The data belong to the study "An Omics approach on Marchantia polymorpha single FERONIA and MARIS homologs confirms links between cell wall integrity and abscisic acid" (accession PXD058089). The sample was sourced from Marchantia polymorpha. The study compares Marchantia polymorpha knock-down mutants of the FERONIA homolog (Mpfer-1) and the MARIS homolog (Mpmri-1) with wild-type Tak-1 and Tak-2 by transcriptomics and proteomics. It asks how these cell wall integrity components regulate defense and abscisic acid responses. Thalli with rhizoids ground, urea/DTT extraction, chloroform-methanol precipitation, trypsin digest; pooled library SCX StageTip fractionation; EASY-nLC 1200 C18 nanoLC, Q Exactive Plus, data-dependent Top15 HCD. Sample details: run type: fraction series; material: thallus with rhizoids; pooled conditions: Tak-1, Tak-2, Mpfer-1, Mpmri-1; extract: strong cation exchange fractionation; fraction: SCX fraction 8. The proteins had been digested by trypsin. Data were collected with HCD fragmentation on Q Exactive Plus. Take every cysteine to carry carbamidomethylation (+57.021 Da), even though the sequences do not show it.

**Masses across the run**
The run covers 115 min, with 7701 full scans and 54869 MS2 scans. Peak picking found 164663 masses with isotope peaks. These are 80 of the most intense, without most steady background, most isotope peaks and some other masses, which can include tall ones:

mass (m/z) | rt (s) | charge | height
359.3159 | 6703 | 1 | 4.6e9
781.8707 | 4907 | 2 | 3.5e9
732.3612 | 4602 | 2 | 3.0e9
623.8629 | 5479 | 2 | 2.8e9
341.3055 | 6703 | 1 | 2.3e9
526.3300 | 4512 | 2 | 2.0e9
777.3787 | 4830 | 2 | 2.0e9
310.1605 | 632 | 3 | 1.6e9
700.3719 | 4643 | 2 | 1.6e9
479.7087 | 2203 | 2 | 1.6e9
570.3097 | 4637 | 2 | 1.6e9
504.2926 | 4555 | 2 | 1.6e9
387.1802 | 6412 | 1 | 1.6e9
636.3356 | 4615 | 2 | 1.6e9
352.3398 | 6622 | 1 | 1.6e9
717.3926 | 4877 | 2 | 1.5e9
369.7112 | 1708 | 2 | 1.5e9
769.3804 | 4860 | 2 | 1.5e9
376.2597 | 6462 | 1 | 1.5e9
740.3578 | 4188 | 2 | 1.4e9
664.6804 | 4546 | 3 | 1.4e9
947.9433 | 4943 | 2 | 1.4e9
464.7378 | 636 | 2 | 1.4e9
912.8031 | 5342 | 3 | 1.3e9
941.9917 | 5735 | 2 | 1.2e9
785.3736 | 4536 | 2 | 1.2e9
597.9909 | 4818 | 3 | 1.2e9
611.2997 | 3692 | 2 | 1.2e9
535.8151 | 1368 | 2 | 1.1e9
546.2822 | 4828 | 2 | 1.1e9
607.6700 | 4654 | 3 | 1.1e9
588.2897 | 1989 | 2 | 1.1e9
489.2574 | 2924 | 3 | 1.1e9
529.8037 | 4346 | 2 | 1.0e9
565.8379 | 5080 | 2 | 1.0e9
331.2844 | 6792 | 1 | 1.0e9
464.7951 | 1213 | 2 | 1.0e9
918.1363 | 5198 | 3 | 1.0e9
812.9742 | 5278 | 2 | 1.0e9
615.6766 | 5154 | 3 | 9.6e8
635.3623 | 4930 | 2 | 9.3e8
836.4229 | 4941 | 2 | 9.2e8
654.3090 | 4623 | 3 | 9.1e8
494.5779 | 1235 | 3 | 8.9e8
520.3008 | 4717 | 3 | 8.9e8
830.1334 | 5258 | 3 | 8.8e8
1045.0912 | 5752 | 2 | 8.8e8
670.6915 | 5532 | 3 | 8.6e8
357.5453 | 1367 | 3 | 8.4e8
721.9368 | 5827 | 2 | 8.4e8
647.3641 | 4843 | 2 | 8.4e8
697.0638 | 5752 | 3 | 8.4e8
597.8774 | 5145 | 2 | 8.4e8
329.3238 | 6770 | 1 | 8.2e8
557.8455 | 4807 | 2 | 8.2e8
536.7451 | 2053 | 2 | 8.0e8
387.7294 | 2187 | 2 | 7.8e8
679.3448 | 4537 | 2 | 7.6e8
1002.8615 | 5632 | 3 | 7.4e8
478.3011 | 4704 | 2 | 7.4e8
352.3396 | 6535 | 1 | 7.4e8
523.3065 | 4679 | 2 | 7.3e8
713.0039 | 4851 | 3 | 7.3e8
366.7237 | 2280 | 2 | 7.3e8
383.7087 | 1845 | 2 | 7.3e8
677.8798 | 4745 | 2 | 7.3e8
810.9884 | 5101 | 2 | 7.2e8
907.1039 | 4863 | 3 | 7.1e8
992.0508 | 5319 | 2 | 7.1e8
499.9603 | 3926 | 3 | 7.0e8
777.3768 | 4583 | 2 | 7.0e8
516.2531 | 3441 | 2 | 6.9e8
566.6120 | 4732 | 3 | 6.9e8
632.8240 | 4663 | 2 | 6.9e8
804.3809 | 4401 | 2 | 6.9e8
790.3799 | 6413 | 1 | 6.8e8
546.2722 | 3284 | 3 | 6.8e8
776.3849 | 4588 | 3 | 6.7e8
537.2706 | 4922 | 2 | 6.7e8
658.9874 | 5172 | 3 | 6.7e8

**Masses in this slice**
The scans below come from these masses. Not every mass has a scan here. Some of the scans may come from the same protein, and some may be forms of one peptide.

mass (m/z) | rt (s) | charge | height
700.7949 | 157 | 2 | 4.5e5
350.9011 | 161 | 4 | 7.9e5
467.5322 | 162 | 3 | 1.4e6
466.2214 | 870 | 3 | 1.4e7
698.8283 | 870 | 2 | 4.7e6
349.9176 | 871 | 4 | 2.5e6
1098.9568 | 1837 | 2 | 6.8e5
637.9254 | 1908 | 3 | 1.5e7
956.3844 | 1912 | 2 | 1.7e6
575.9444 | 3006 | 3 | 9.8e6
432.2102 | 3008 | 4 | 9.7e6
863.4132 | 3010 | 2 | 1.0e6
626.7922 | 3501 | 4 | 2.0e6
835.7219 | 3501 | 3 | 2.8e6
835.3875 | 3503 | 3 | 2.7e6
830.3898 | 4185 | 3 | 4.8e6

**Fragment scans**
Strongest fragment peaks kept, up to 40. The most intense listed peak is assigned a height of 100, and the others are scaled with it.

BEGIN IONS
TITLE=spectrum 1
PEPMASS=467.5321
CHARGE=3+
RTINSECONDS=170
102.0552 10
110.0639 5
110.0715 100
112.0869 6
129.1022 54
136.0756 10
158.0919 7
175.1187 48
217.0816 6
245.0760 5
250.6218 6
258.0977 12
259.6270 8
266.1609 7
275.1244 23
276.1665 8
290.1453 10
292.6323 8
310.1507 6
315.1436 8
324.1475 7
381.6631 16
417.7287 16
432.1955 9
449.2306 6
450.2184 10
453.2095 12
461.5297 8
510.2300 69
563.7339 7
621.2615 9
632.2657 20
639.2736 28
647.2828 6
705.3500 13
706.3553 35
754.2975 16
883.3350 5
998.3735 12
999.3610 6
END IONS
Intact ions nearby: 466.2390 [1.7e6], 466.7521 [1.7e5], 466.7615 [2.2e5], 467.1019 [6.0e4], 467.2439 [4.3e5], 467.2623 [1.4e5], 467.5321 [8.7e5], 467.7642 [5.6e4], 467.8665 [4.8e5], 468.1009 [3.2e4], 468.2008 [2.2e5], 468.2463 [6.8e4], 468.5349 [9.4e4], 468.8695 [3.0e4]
Ranked matches:
1. HHKDEDEGYDR, firm
From: Uncharacterized protein (AXG93_203s1140, A0A176VIS7)
Marked peaks: 110.0715 imm H | 510.2300 y4 | 175.1187 y1 | 639.2736 y5 | 275.1244 b2 | 632.2657 y10²⁺ | 754.2975 y6 | 381.6631 b6²⁺ | 453.2095 y3 | 998.3735 y8 | 102.0552 imm E | 136.0756 imm Y | 290.1453 y2 | 621.2615 y5-H2O | 461.5297 precursor-H2O³⁺ | 315.1436 b5-H2O²⁺ | 259.6270 b4²⁺ | 158.0919 y1-NH3 | 563.7339 y9²⁺ | 324.1475 b5²⁺ | 266.1609 int HK | 250.6218 b4-H2O²⁺ | 647.2828 b5 | 217.0816 int DE-CO | 112.0869 imm R-NH3 | 883.3350 y7 | 245.0760 int DE

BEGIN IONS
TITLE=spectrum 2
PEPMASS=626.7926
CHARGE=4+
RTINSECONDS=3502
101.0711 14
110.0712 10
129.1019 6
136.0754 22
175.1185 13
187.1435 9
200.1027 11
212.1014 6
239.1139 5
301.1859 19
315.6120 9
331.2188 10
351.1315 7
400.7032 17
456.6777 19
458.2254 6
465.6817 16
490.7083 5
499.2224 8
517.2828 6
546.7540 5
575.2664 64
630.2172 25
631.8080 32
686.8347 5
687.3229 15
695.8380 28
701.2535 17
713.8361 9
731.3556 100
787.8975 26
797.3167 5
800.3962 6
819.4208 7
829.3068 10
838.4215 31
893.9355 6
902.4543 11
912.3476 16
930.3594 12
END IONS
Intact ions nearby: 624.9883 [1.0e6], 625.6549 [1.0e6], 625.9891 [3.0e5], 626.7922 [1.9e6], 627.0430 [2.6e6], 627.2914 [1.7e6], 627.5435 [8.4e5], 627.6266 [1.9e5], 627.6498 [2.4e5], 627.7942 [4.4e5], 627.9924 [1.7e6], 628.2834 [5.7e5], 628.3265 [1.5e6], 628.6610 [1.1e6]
Ranked matches:
1. HTEM[Oxidation]DAQTIAQLGYEGPEGERR, firm
From: Uncharacterized protein (AXG93_203s1140, A0A176VIS7)
Marked peaks: 731.3556 y13²⁺ | 575.2664 y10²⁺ | 631.8080 y11²⁺ | 838.4215 y15²⁺ | 695.8380 y12²⁺ | 787.8975 y14²⁺ | 630.2172 b5 | 136.0754 imm Y | 456.6777 b8-H2O²⁺ | 400.7032 y7²⁺ | 701.2535 b6 | 465.6817 b8²⁺ | 912.3476 b8-H2O | 687.3229 y12-NH3²⁺ | 101.0711 imm Q | 175.1185 y1 | 930.3594 b8 | 200.1027 int AQ | 902.4543 y16²⁺ | 110.0712 imm H | 331.2188 y2 | 829.3068 b7 | 315.6120 b5²⁺ | 351.1315 b6²⁺ | 893.9355 y16-NH3²⁺ | 800.3962 y7 | 517.2828 y4 | 239.1139 b2 | 686.8347 y12-H2O²⁺ | 546.7540 y9²⁺

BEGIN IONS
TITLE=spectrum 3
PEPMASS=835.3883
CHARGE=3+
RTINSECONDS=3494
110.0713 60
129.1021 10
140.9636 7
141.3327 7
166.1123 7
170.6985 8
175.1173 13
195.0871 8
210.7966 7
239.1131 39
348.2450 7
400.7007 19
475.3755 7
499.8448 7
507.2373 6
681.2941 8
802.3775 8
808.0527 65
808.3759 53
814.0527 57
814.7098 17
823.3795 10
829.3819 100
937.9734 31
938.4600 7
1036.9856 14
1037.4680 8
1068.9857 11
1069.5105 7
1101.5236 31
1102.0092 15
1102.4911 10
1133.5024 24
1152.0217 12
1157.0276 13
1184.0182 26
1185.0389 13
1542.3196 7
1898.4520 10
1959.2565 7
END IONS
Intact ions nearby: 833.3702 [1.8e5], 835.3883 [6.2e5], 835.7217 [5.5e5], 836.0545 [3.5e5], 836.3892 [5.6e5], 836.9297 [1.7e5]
Same neutral mass as scan 2, at another charge and at about the same time. Shared peaks include that scan's b2, y1 and y7²⁺.
Ranked matches:
1. HTEM[Oxidation]DAQTIAQLGYEGPEGERR, good
From: Uncharacterized protein (AXG93_203s1140, A0A176VIS7)
Marked peaks: 829.3819 precursor-H2O³⁺ | 110.0713 imm H | 814.0527 precursor-CH4SO³⁺ | 239.1131 b2 | 937.9734 y17²⁺ | 1184.0182 y21²⁺ | 1133.5024 y20²⁺ | 400.7007 y7²⁺ | 1157.0276 b21-NH3²⁺ | 175.1173 y1 | 1068.9857 y19²⁺ | 166.1123 y2²⁺

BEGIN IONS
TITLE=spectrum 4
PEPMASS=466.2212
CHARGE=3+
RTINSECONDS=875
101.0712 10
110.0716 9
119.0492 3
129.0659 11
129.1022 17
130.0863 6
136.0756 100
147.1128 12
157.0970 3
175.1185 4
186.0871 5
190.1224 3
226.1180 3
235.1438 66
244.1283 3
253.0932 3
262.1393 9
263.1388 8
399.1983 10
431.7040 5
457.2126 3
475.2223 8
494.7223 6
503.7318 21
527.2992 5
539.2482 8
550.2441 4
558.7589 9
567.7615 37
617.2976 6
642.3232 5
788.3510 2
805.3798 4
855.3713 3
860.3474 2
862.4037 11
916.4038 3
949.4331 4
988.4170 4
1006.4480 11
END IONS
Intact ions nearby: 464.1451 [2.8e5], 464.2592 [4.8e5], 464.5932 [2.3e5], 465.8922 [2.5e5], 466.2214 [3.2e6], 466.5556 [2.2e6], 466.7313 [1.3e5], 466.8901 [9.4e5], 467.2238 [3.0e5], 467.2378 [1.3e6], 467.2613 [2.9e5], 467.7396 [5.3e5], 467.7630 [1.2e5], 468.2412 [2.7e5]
Ranked matches:
1. YVGAGSGYDKHDK, firm
From: Uncharacterized protein (AXG93_203s1140, A0A176VIS7)
Marked peaks: 136.0756 imm Y | 235.1438 a2 | 567.7615 y11²⁺ | 503.7318 y9²⁺ | 129.1022 y1-H2O | 147.1128 y1 | 129.0659 int GA | 862.4037 y7 | 1006.4480 y9 | 101.0712 int GA-CO | 399.1983 y3 | 110.0716 imm H | 262.1393 y2 | 558.7589 y11-H2O²⁺ | 475.2223 y8²⁺ | 263.1388 b2 | 539.2482 y10²⁺ | 617.2976 y12²⁺ | 130.0863 y1-NH3 | 494.7223 y9-H2O²⁺ | 431.7040 y7²⁺ | 642.3232 y5 | 527.2992 y4 | 186.0871 int GAG | 949.4331 y8 | 805.3798 y6 | 157.0970 int VG | 253.0932 int HD | 244.1283 y2-H2O | 788.3510 y6-NH3

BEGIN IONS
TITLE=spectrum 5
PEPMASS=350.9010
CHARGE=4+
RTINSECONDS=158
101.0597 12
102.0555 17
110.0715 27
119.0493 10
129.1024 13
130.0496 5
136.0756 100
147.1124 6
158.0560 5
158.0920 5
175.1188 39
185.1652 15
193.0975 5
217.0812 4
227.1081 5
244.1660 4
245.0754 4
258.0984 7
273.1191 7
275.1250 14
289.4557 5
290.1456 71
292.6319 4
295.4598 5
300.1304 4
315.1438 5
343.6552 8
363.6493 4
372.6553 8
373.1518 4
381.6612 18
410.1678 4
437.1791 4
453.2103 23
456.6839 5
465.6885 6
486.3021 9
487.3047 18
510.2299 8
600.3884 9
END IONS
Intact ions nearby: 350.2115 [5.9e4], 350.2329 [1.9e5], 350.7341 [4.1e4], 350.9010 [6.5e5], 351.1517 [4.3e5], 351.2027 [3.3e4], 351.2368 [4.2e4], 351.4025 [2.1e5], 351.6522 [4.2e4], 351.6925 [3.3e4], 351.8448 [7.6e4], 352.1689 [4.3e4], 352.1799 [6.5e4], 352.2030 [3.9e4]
The same neutral mass as scan 1, in a different charge state and at about the same time. Shared peaks include scan 1's b2, b6²⁺, y1, y2, y3 and y4.
Ranked matches:
1. HHKDEDEGYDR, firm
From: Uncharacterized protein (AXG93_203s1140, A0A176VIS7)
Marked peaks: 136.0756 imm Y | 290.1456 y2 | 175.1188 y1 | 110.0715 imm H | 453.2103 y3 | 381.6612 b6²⁺ | 102.0555 imm E | 275.1250 b2 | 510.2299 y4 | 372.6553 b6-H2O²⁺ | 273.1191 y2-NH3 | 465.6885 b8-H2O²⁺ | 227.1081 y3²⁺ | 315.1438 b5-H2O²⁺ | 158.0920 y1-NH3 | 217.0812 int DE-CO | 245.0754 int DE | 437.1791 b7-H2O²⁺ | 373.1518 b6-NH3²⁺

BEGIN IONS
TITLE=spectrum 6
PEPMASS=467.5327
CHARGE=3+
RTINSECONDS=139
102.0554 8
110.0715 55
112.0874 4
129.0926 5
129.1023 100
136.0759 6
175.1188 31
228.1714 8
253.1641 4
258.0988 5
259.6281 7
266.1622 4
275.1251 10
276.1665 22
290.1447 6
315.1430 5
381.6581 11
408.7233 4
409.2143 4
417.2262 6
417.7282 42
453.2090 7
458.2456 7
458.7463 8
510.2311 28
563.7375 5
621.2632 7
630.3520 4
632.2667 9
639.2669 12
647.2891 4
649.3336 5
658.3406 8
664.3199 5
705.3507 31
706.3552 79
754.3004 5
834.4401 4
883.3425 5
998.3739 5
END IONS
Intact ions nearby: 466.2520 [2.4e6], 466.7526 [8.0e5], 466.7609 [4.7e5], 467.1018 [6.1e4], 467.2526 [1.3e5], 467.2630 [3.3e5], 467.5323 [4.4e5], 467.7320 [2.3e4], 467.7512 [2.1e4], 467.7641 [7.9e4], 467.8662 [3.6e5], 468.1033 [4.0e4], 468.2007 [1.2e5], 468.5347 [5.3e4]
The same neutral mass as scan 5, at another charge and at about the same time. The peaks in common include scan 5's b2, b6²⁺, y1, y2, y3 and y4.
Ranked matches:
1. HHKDEDEGYDR, firm
From: Uncharacterized protein (AXG93_203s1140, A0A176VIS7)
Marked peaks: 110.0715 imm H | 175.1188 y1 | 510.2311 y4 | 639.2669 y5 | 381.6581 b6²⁺ | 275.1251 b2 | 632.2667 y10²⁺ | 102.0554 imm E | 621.2632 y5-H2O | 453.2090 y3 | 259.6281 b4²⁺ | 290.1447 y2 | 136.0759 imm Y | 754.3004 y6 | 563.7375 y9²⁺ | 998.3739 y8 | 883.3425 y7 | 315.1430 b5-H2O²⁺ | 647.2891 b5 | 112.0874 imm R-NH3

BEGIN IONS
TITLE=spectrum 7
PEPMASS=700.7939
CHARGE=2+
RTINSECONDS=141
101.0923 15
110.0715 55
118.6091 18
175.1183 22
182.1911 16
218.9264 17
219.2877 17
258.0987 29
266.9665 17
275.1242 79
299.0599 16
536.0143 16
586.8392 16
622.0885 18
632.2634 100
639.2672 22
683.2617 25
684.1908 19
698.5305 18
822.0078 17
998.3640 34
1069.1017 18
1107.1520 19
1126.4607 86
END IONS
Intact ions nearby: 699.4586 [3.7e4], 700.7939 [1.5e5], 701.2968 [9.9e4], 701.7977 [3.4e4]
The same neutral mass as scan 1, in a different charge state and at about the same time. The peaks in common include scan 1's b2, y1, y5, y8 and y10²⁺.
Ranked matches:
1. HHKDEDEGYDR, firm
From: Uncharacterized protein (AXG93_203s1140, A0A176VIS7)
Marked peaks: 632.2634 y10²⁺ | 1126.4607 y9 | 275.1242 b2 | 110.0715 imm H | 998.3640 y8 | 175.1183 y1 | 639.2672 y5

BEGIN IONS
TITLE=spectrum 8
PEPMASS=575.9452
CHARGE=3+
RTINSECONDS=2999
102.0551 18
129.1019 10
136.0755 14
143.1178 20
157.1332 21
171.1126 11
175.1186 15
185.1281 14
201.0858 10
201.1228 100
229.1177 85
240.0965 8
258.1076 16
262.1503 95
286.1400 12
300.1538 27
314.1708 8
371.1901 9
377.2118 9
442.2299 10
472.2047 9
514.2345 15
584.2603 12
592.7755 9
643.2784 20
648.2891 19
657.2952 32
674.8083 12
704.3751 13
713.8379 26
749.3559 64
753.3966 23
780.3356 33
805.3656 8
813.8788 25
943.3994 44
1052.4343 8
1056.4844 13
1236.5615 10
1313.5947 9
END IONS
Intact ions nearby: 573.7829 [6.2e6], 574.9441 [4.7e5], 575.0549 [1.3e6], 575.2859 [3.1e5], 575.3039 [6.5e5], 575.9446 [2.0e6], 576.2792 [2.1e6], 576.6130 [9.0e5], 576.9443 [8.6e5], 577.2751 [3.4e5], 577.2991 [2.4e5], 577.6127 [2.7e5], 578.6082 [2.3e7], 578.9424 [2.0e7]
Ranked matches:
1. VEAIEQIYHEHDSR, firm
From: Uncharacterized protein (AXG93_203s1140, A0A176VIS7)
Marked peaks: 201.1228 a2 | 262.1503 y2 | 229.1177 b2 | 749.3559 y12²⁺ | 943.3994 y7 | 780.3356 y6 | 657.2952 y10²⁺ | 300.1538 b3 | 713.8379 y11²⁺ | 813.8788 y13²⁺ | 157.1332 int AI-CO | 643.2784 y5 | 648.2891 y10-H2O²⁺ | 102.0551 imm E | 258.1076 int EQ | 514.2345 y4 | 175.1186 y1 | 136.0755 imm Y | 185.1281 int AI | 1056.4844 y8 | 584.2603 y9-NH3²⁺ | 442.2299 int AIEQ | 201.0858 int EA | 371.1901 int IEQ | 592.7755 y9²⁺ | 1313.5947 y10 | 472.2047 y7²⁺ | 805.3656 y13-NH3²⁺ | 314.1708 int EAI | 240.0965 int EQ-H2O

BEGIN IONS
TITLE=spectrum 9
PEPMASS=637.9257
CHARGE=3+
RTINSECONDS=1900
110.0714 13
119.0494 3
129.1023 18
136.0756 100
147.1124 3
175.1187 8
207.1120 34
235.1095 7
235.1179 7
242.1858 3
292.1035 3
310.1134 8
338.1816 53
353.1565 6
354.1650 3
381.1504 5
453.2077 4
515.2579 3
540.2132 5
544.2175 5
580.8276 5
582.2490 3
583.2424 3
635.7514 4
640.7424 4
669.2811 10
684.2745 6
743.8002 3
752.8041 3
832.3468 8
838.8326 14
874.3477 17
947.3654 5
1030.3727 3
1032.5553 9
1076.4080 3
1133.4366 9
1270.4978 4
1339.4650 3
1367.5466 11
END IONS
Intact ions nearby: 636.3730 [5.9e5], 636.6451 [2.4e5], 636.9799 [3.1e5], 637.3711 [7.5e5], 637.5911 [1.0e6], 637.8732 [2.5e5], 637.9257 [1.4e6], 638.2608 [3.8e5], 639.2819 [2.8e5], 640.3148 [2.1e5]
Ranked matches:
1. YAGDHPHGEDYSEDYR picked at isotope +1, firm
From: Uncharacterized protein (AXG93_203s1140, A0A176VIS7)
Marked peaks: 136.0756 imm Y | 338.1816 y2 | 207.1120 a2 | 874.3477 y15²⁺ | 838.8326 y14²⁺ | 110.0714 imm H | 1367.5466 y11 | 669.2811 y5 | 1133.4366 y9 | 175.1187 y1 | 832.3468 y6 | 310.1134 int GDH | 235.1179 int HP | 235.1095 b2 | 684.2745 y11²⁺ | 947.3654 y7 | 540.2132 b10²⁺ | 544.2175 b5 | 381.1504 int AGDH | 453.2077 y3 | 1270.4978 y10 | 635.7514 y10²⁺ | 582.2490 y4 | 752.8041 y12²⁺ | 1076.4080 y8 | 743.8002 y12-H2O²⁺

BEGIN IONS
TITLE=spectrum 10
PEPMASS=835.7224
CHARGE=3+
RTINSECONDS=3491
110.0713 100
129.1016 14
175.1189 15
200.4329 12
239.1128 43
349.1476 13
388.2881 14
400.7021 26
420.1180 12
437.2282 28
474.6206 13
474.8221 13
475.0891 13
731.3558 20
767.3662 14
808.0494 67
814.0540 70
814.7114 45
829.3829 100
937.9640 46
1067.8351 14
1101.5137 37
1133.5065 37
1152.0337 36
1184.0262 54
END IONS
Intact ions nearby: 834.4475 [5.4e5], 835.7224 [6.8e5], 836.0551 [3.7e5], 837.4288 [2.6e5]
Ranked matches:
1. HTEM[Oxidation]DAQTIAQLGYEGPEGERR picked at isotope +1, good
From: Uncharacterized protein (AXG93_203s1140, A0A176VIS7)
Marked peaks: 110.0713 imm H | 829.3829 precursor-H2O³⁺ | 814.0540 precursor-CH4SO³⁺ | 1184.0262 y21²⁺ | 937.9640 y17²⁺ | 239.1128 b2 | 1101.5137 y20-CH4SO²⁺ | 1133.5065 y20²⁺ | 400.7021 y7²⁺ | 731.3558 y13²⁺ | 175.1189 y1

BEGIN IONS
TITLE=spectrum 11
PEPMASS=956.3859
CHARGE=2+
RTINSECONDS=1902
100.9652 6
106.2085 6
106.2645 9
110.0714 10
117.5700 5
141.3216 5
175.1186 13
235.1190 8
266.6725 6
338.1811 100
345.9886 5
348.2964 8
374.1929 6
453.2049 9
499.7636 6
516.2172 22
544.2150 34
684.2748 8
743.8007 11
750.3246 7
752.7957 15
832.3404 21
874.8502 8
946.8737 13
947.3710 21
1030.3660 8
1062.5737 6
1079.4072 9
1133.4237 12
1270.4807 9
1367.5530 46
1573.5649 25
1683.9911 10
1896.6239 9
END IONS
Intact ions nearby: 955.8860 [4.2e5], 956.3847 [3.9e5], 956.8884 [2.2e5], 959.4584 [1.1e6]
Ranked matches:
1. YAGDHPHGEDYSEDYR picked at isotope +1, firm
From: Uncharacterized protein (AXG93_203s1140, A0A176VIS7)
Marked peaks: 338.1811 y2 | 1367.5530 y11 | 544.2150 b5 | 1573.5649 b14 | 516.2172 a5 | 832.3404 y6 | 947.3710 y7 | 752.7957 y12²⁺ | 946.8737 precursor-H2O²⁺ | 175.1186 y1 | 1133.4237 y9 | 743.8007 y12-H2O²⁺ | 110.0714 imm H | 453.2049 y3 | 1270.4807 y10 | 1079.4072 b10 | 684.2748 y11²⁺ | 235.1190 int HP

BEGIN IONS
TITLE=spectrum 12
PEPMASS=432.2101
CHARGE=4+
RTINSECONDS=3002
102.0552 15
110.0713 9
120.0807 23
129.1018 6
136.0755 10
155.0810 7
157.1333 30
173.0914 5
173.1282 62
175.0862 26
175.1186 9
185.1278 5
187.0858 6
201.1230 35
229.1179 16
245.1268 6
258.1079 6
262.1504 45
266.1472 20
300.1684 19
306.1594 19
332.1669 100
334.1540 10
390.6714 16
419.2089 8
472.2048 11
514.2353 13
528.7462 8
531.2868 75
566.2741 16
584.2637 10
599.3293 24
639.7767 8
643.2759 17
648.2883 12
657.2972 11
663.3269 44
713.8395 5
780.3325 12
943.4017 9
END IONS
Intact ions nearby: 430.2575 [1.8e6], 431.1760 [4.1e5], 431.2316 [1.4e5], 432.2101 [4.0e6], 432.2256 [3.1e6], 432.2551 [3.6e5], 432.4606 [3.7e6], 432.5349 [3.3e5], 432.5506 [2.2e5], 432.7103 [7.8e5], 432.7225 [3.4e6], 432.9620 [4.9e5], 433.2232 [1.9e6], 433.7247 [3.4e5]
Same neutral mass as scan 8, at another charge and at about the same time. The peaks in common include that scan's y2, y4, y5, y6, y7, y7²⁺, y10²⁺ and y11²⁺.
Ranked matches:
1. VEAIEQIYHEHDSR, firm
From: Uncharacterized protein (AXG93_203s1140, A0A176VIS7)
Marked peaks: 262.1504 y2 | 201.1230 a2 | 643.2759 y5 | 390.6714 y6²⁺ | 229.1179 b2 | 102.0552 imm E | 514.2353 y4 | 780.3325 y6 | 648.2883 y10-H2O²⁺ | 657.2972 y10²⁺ | 472.2048 y7²⁺ | 584.2637 y9-NH3²⁺ | 136.0755 imm Y | 943.4017 y7 | 110.0713 imm H | 175.1186 y1 | 528.7462 y8²⁺ | 245.1268 y2-NH3 | 713.8395 y11²⁺

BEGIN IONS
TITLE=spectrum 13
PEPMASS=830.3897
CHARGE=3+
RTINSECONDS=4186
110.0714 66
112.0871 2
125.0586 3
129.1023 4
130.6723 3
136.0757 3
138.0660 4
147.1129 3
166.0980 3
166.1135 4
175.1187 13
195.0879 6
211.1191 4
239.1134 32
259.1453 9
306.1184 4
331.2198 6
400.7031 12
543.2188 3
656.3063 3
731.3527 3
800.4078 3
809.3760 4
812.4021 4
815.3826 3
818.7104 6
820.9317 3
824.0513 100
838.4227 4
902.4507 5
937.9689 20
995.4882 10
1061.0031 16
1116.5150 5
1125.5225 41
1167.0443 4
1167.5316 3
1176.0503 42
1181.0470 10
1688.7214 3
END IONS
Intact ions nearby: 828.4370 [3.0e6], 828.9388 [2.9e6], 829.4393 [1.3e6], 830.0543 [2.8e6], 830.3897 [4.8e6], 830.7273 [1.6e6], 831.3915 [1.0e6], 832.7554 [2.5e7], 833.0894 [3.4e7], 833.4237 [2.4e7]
Ranked matches:
1. HTEMDAQTIAQLGYEGPEGERR picked at isotope +1, firm
From: Uncharacterized protein (AXG93_203s1140, A0A176VIS7)
Marked peaks: 824.0513 precursor-H2O³⁺ | 110.0714 imm H | 1176.0503 y21²⁺ | 1125.5225 y20²⁺ | 239.1134 b2 | 937.9689 y17²⁺ | 1061.0031 y19²⁺ | 175.1187 y1 | 400.7031 y7²⁺ | 995.4882 y18²⁺ | 259.1453 y4²⁺ | 331.2198 y2 | 902.4507 y16²⁺ | 1116.5150 y20-H2O²⁺ | 1167.0443 y21-H2O²⁺ | 166.1135 y2²⁺ | 211.1191 a2 | 838.4227 y15²⁺ | 1167.5316 y21-NH3²⁺ | 136.0757 imm Y | 731.3527 y13²⁺ | 112.0871 imm R-NH3

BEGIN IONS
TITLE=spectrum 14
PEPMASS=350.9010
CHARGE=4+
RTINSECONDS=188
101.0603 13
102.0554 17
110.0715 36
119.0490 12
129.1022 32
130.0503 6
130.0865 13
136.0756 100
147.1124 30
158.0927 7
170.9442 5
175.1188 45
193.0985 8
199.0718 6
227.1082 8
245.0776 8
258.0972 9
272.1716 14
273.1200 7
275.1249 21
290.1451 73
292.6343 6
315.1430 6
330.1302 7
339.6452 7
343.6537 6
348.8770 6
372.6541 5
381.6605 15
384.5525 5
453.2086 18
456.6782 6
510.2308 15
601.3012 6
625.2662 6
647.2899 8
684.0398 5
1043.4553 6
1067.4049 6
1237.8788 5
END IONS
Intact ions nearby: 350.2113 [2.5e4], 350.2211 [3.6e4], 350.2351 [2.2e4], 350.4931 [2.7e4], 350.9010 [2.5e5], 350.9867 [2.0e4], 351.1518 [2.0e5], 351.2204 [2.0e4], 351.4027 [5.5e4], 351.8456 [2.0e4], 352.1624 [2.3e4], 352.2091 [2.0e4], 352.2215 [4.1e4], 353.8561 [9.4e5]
The same precursor as scan 5. The peaks in common include that scan's b2, b6²⁺, y1, y2, y3, y3²⁺ and y4.
Ranked matches:
1. HHKDEDEGYDR, firm
From: Uncharacterized protein (AXG93_203s1140, A0A176VIS7)
Marked peaks: 136.0756 imm Y | 290.1451 y2 | 175.1188 y1 | 110.0715 imm H | 275.1249 b2 | 453.2086 y3 | 102.0554 imm E | 381.6605 b6²⁺ | 510.2308 y4 | 245.0776 int DE | 227.1082 y3²⁺ | 647.2899 b5 | 158.0927 y1-NH3 | 273.1200 y2-NH3 | 315.1430 b5-H2O²⁺ | 372.6541 b6-H2O²⁺

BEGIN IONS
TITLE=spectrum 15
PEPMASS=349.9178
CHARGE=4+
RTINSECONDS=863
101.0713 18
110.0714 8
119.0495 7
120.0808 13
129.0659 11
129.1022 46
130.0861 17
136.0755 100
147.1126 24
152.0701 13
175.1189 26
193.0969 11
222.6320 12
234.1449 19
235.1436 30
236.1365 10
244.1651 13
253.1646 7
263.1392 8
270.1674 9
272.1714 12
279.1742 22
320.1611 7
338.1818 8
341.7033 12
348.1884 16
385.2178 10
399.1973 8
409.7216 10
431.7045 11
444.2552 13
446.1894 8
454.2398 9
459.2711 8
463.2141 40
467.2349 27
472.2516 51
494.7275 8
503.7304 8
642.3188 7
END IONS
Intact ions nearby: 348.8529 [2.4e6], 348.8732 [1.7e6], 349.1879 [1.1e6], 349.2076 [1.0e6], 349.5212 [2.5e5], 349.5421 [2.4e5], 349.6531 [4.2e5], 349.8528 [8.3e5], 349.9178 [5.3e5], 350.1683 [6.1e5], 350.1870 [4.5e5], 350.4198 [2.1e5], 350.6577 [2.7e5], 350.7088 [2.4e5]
The same neutral mass as scan 4, at another charge and at about the same time. Shared peaks include scan 4's b2, y1, y3, y5, y7²⁺ and y9²⁺.
Ranked matches:
1. YVGAGSGYDKHDK, firm
From: Uncharacterized protein (AXG93_203s1140, A0A176VIS7)
Marked peaks: 136.0755 imm Y | 129.1022 y1-H2O | 235.1436 a2 | 147.1126 y1 | 130.0861 y1-NH3 | 431.7045 y7²⁺ | 503.7304 y9²⁺ | 494.7275 y9-H2O²⁺ | 263.1392 b2 | 399.1973 y3 | 110.0714 imm H | 642.3188 y5 | 320.1611 b3
Looks chimeric with: IRDSLDNSK, 3+, precursor 349.85. Ions: 234.1449 y2 | 348.1884 y3 | 385.2178 b3 | 463.2141 y4 | 472.2516 b4

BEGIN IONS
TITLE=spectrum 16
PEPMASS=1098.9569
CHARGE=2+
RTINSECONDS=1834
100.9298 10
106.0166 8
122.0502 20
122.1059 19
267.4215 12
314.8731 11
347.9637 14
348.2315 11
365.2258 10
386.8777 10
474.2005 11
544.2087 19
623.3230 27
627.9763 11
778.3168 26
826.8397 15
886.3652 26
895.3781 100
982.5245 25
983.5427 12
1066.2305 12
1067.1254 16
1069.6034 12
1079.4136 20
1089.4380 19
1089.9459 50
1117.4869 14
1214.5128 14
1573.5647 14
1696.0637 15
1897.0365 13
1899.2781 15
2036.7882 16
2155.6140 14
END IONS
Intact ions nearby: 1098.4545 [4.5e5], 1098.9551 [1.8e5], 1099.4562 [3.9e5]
Ranked matches:
1. YAGDHPHGEDYSEDYRER picked at isotope +1, good
From: Uncharacterized protein (AXG93_203s1140, A0A176VIS7)
Marked peaks: 895.3781 y14²⁺ | 1089.9459 precursor-NH3²⁺ | 623.3230 y4 | 886.3652 y14-H2O²⁺ | 778.3168 b7 | 1079.4136 b10 | 544.2087 b5 | 1089.4380 precursor-H2O²⁺ | 826.8397 y13²⁺ | 1117.4869 y8 | 1573.5647 b14 | 1214.5128 y9-H2O

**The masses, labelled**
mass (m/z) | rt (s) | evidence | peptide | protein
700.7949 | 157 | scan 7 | HHKDEDEGYDR | Uncharacterized protein (A0A176VIS7)
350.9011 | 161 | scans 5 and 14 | HHKDEDEGYDR | Uncharacterized protein (A0A176VIS7)
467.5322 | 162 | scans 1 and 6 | HHKDEDEGYDR | Uncharacterized protein (A0A176VIS7)
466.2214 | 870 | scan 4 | YVGAGSGYDKHDK | Uncharacterized protein (A0A176VIS7)
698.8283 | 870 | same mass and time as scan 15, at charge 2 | YVGAGSGYDKHDK | Uncharacterized protein (A0A176VIS7)
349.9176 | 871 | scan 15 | YVGAGSGYDKHDK | Uncharacterized protein (A0A176VIS7)
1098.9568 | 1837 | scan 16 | YAGDHPHGEDYSEDYRER picked at isotope +1 | Uncharacterized protein (A0A176VIS7)
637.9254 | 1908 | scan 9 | YAGDHPHGEDYSEDYR picked at isotope +1 | Uncharacterized protein (A0A176VIS7)
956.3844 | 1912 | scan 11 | YAGDHPHGEDYSEDYR picked at isotope +1 | Uncharacterized protein (A0A176VIS7)
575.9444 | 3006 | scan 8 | VEAIEQIYHEHDSR | Uncharacterized protein (A0A176VIS7)
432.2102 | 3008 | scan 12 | VEAIEQIYHEHDSR | Uncharacterized protein (A0A176VIS7)
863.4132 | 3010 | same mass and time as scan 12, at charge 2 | VEAIEQIYHEHDSR | Uncharacterized protein (A0A176VIS7)
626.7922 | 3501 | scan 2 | HTEM[Oxidation]DAQTIAQLGYEGPEGERR | Uncharacterized protein (A0A176VIS7)
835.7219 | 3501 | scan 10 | HTEM[Oxidation]DAQTIAQLGYEGPEGERR picked at isotope +1 | Uncharacterized protein (A0A176VIS7)
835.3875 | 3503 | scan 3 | HTEM[Oxidation]DAQTIAQLGYEGPEGERR | Uncharacterized protein (A0A176VIS7)
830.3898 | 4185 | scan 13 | HTEMDAQTIAQLGYEGPEGERR picked at isotope +1 | Uncharacterized protein (A0A176VIS7)

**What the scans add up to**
- Scans 1, 2, 3, 4, 5, 6, 7, 8, 9, 10, 11, 12, 13, 14, 15 and 16: 6 peptides of Uncharacterized protein (AXG93_203s1140, A0A176VIS7). These scans cover residues 11-21, 57-78, 80-93, 150-162 and 187-204 of its 315 residues.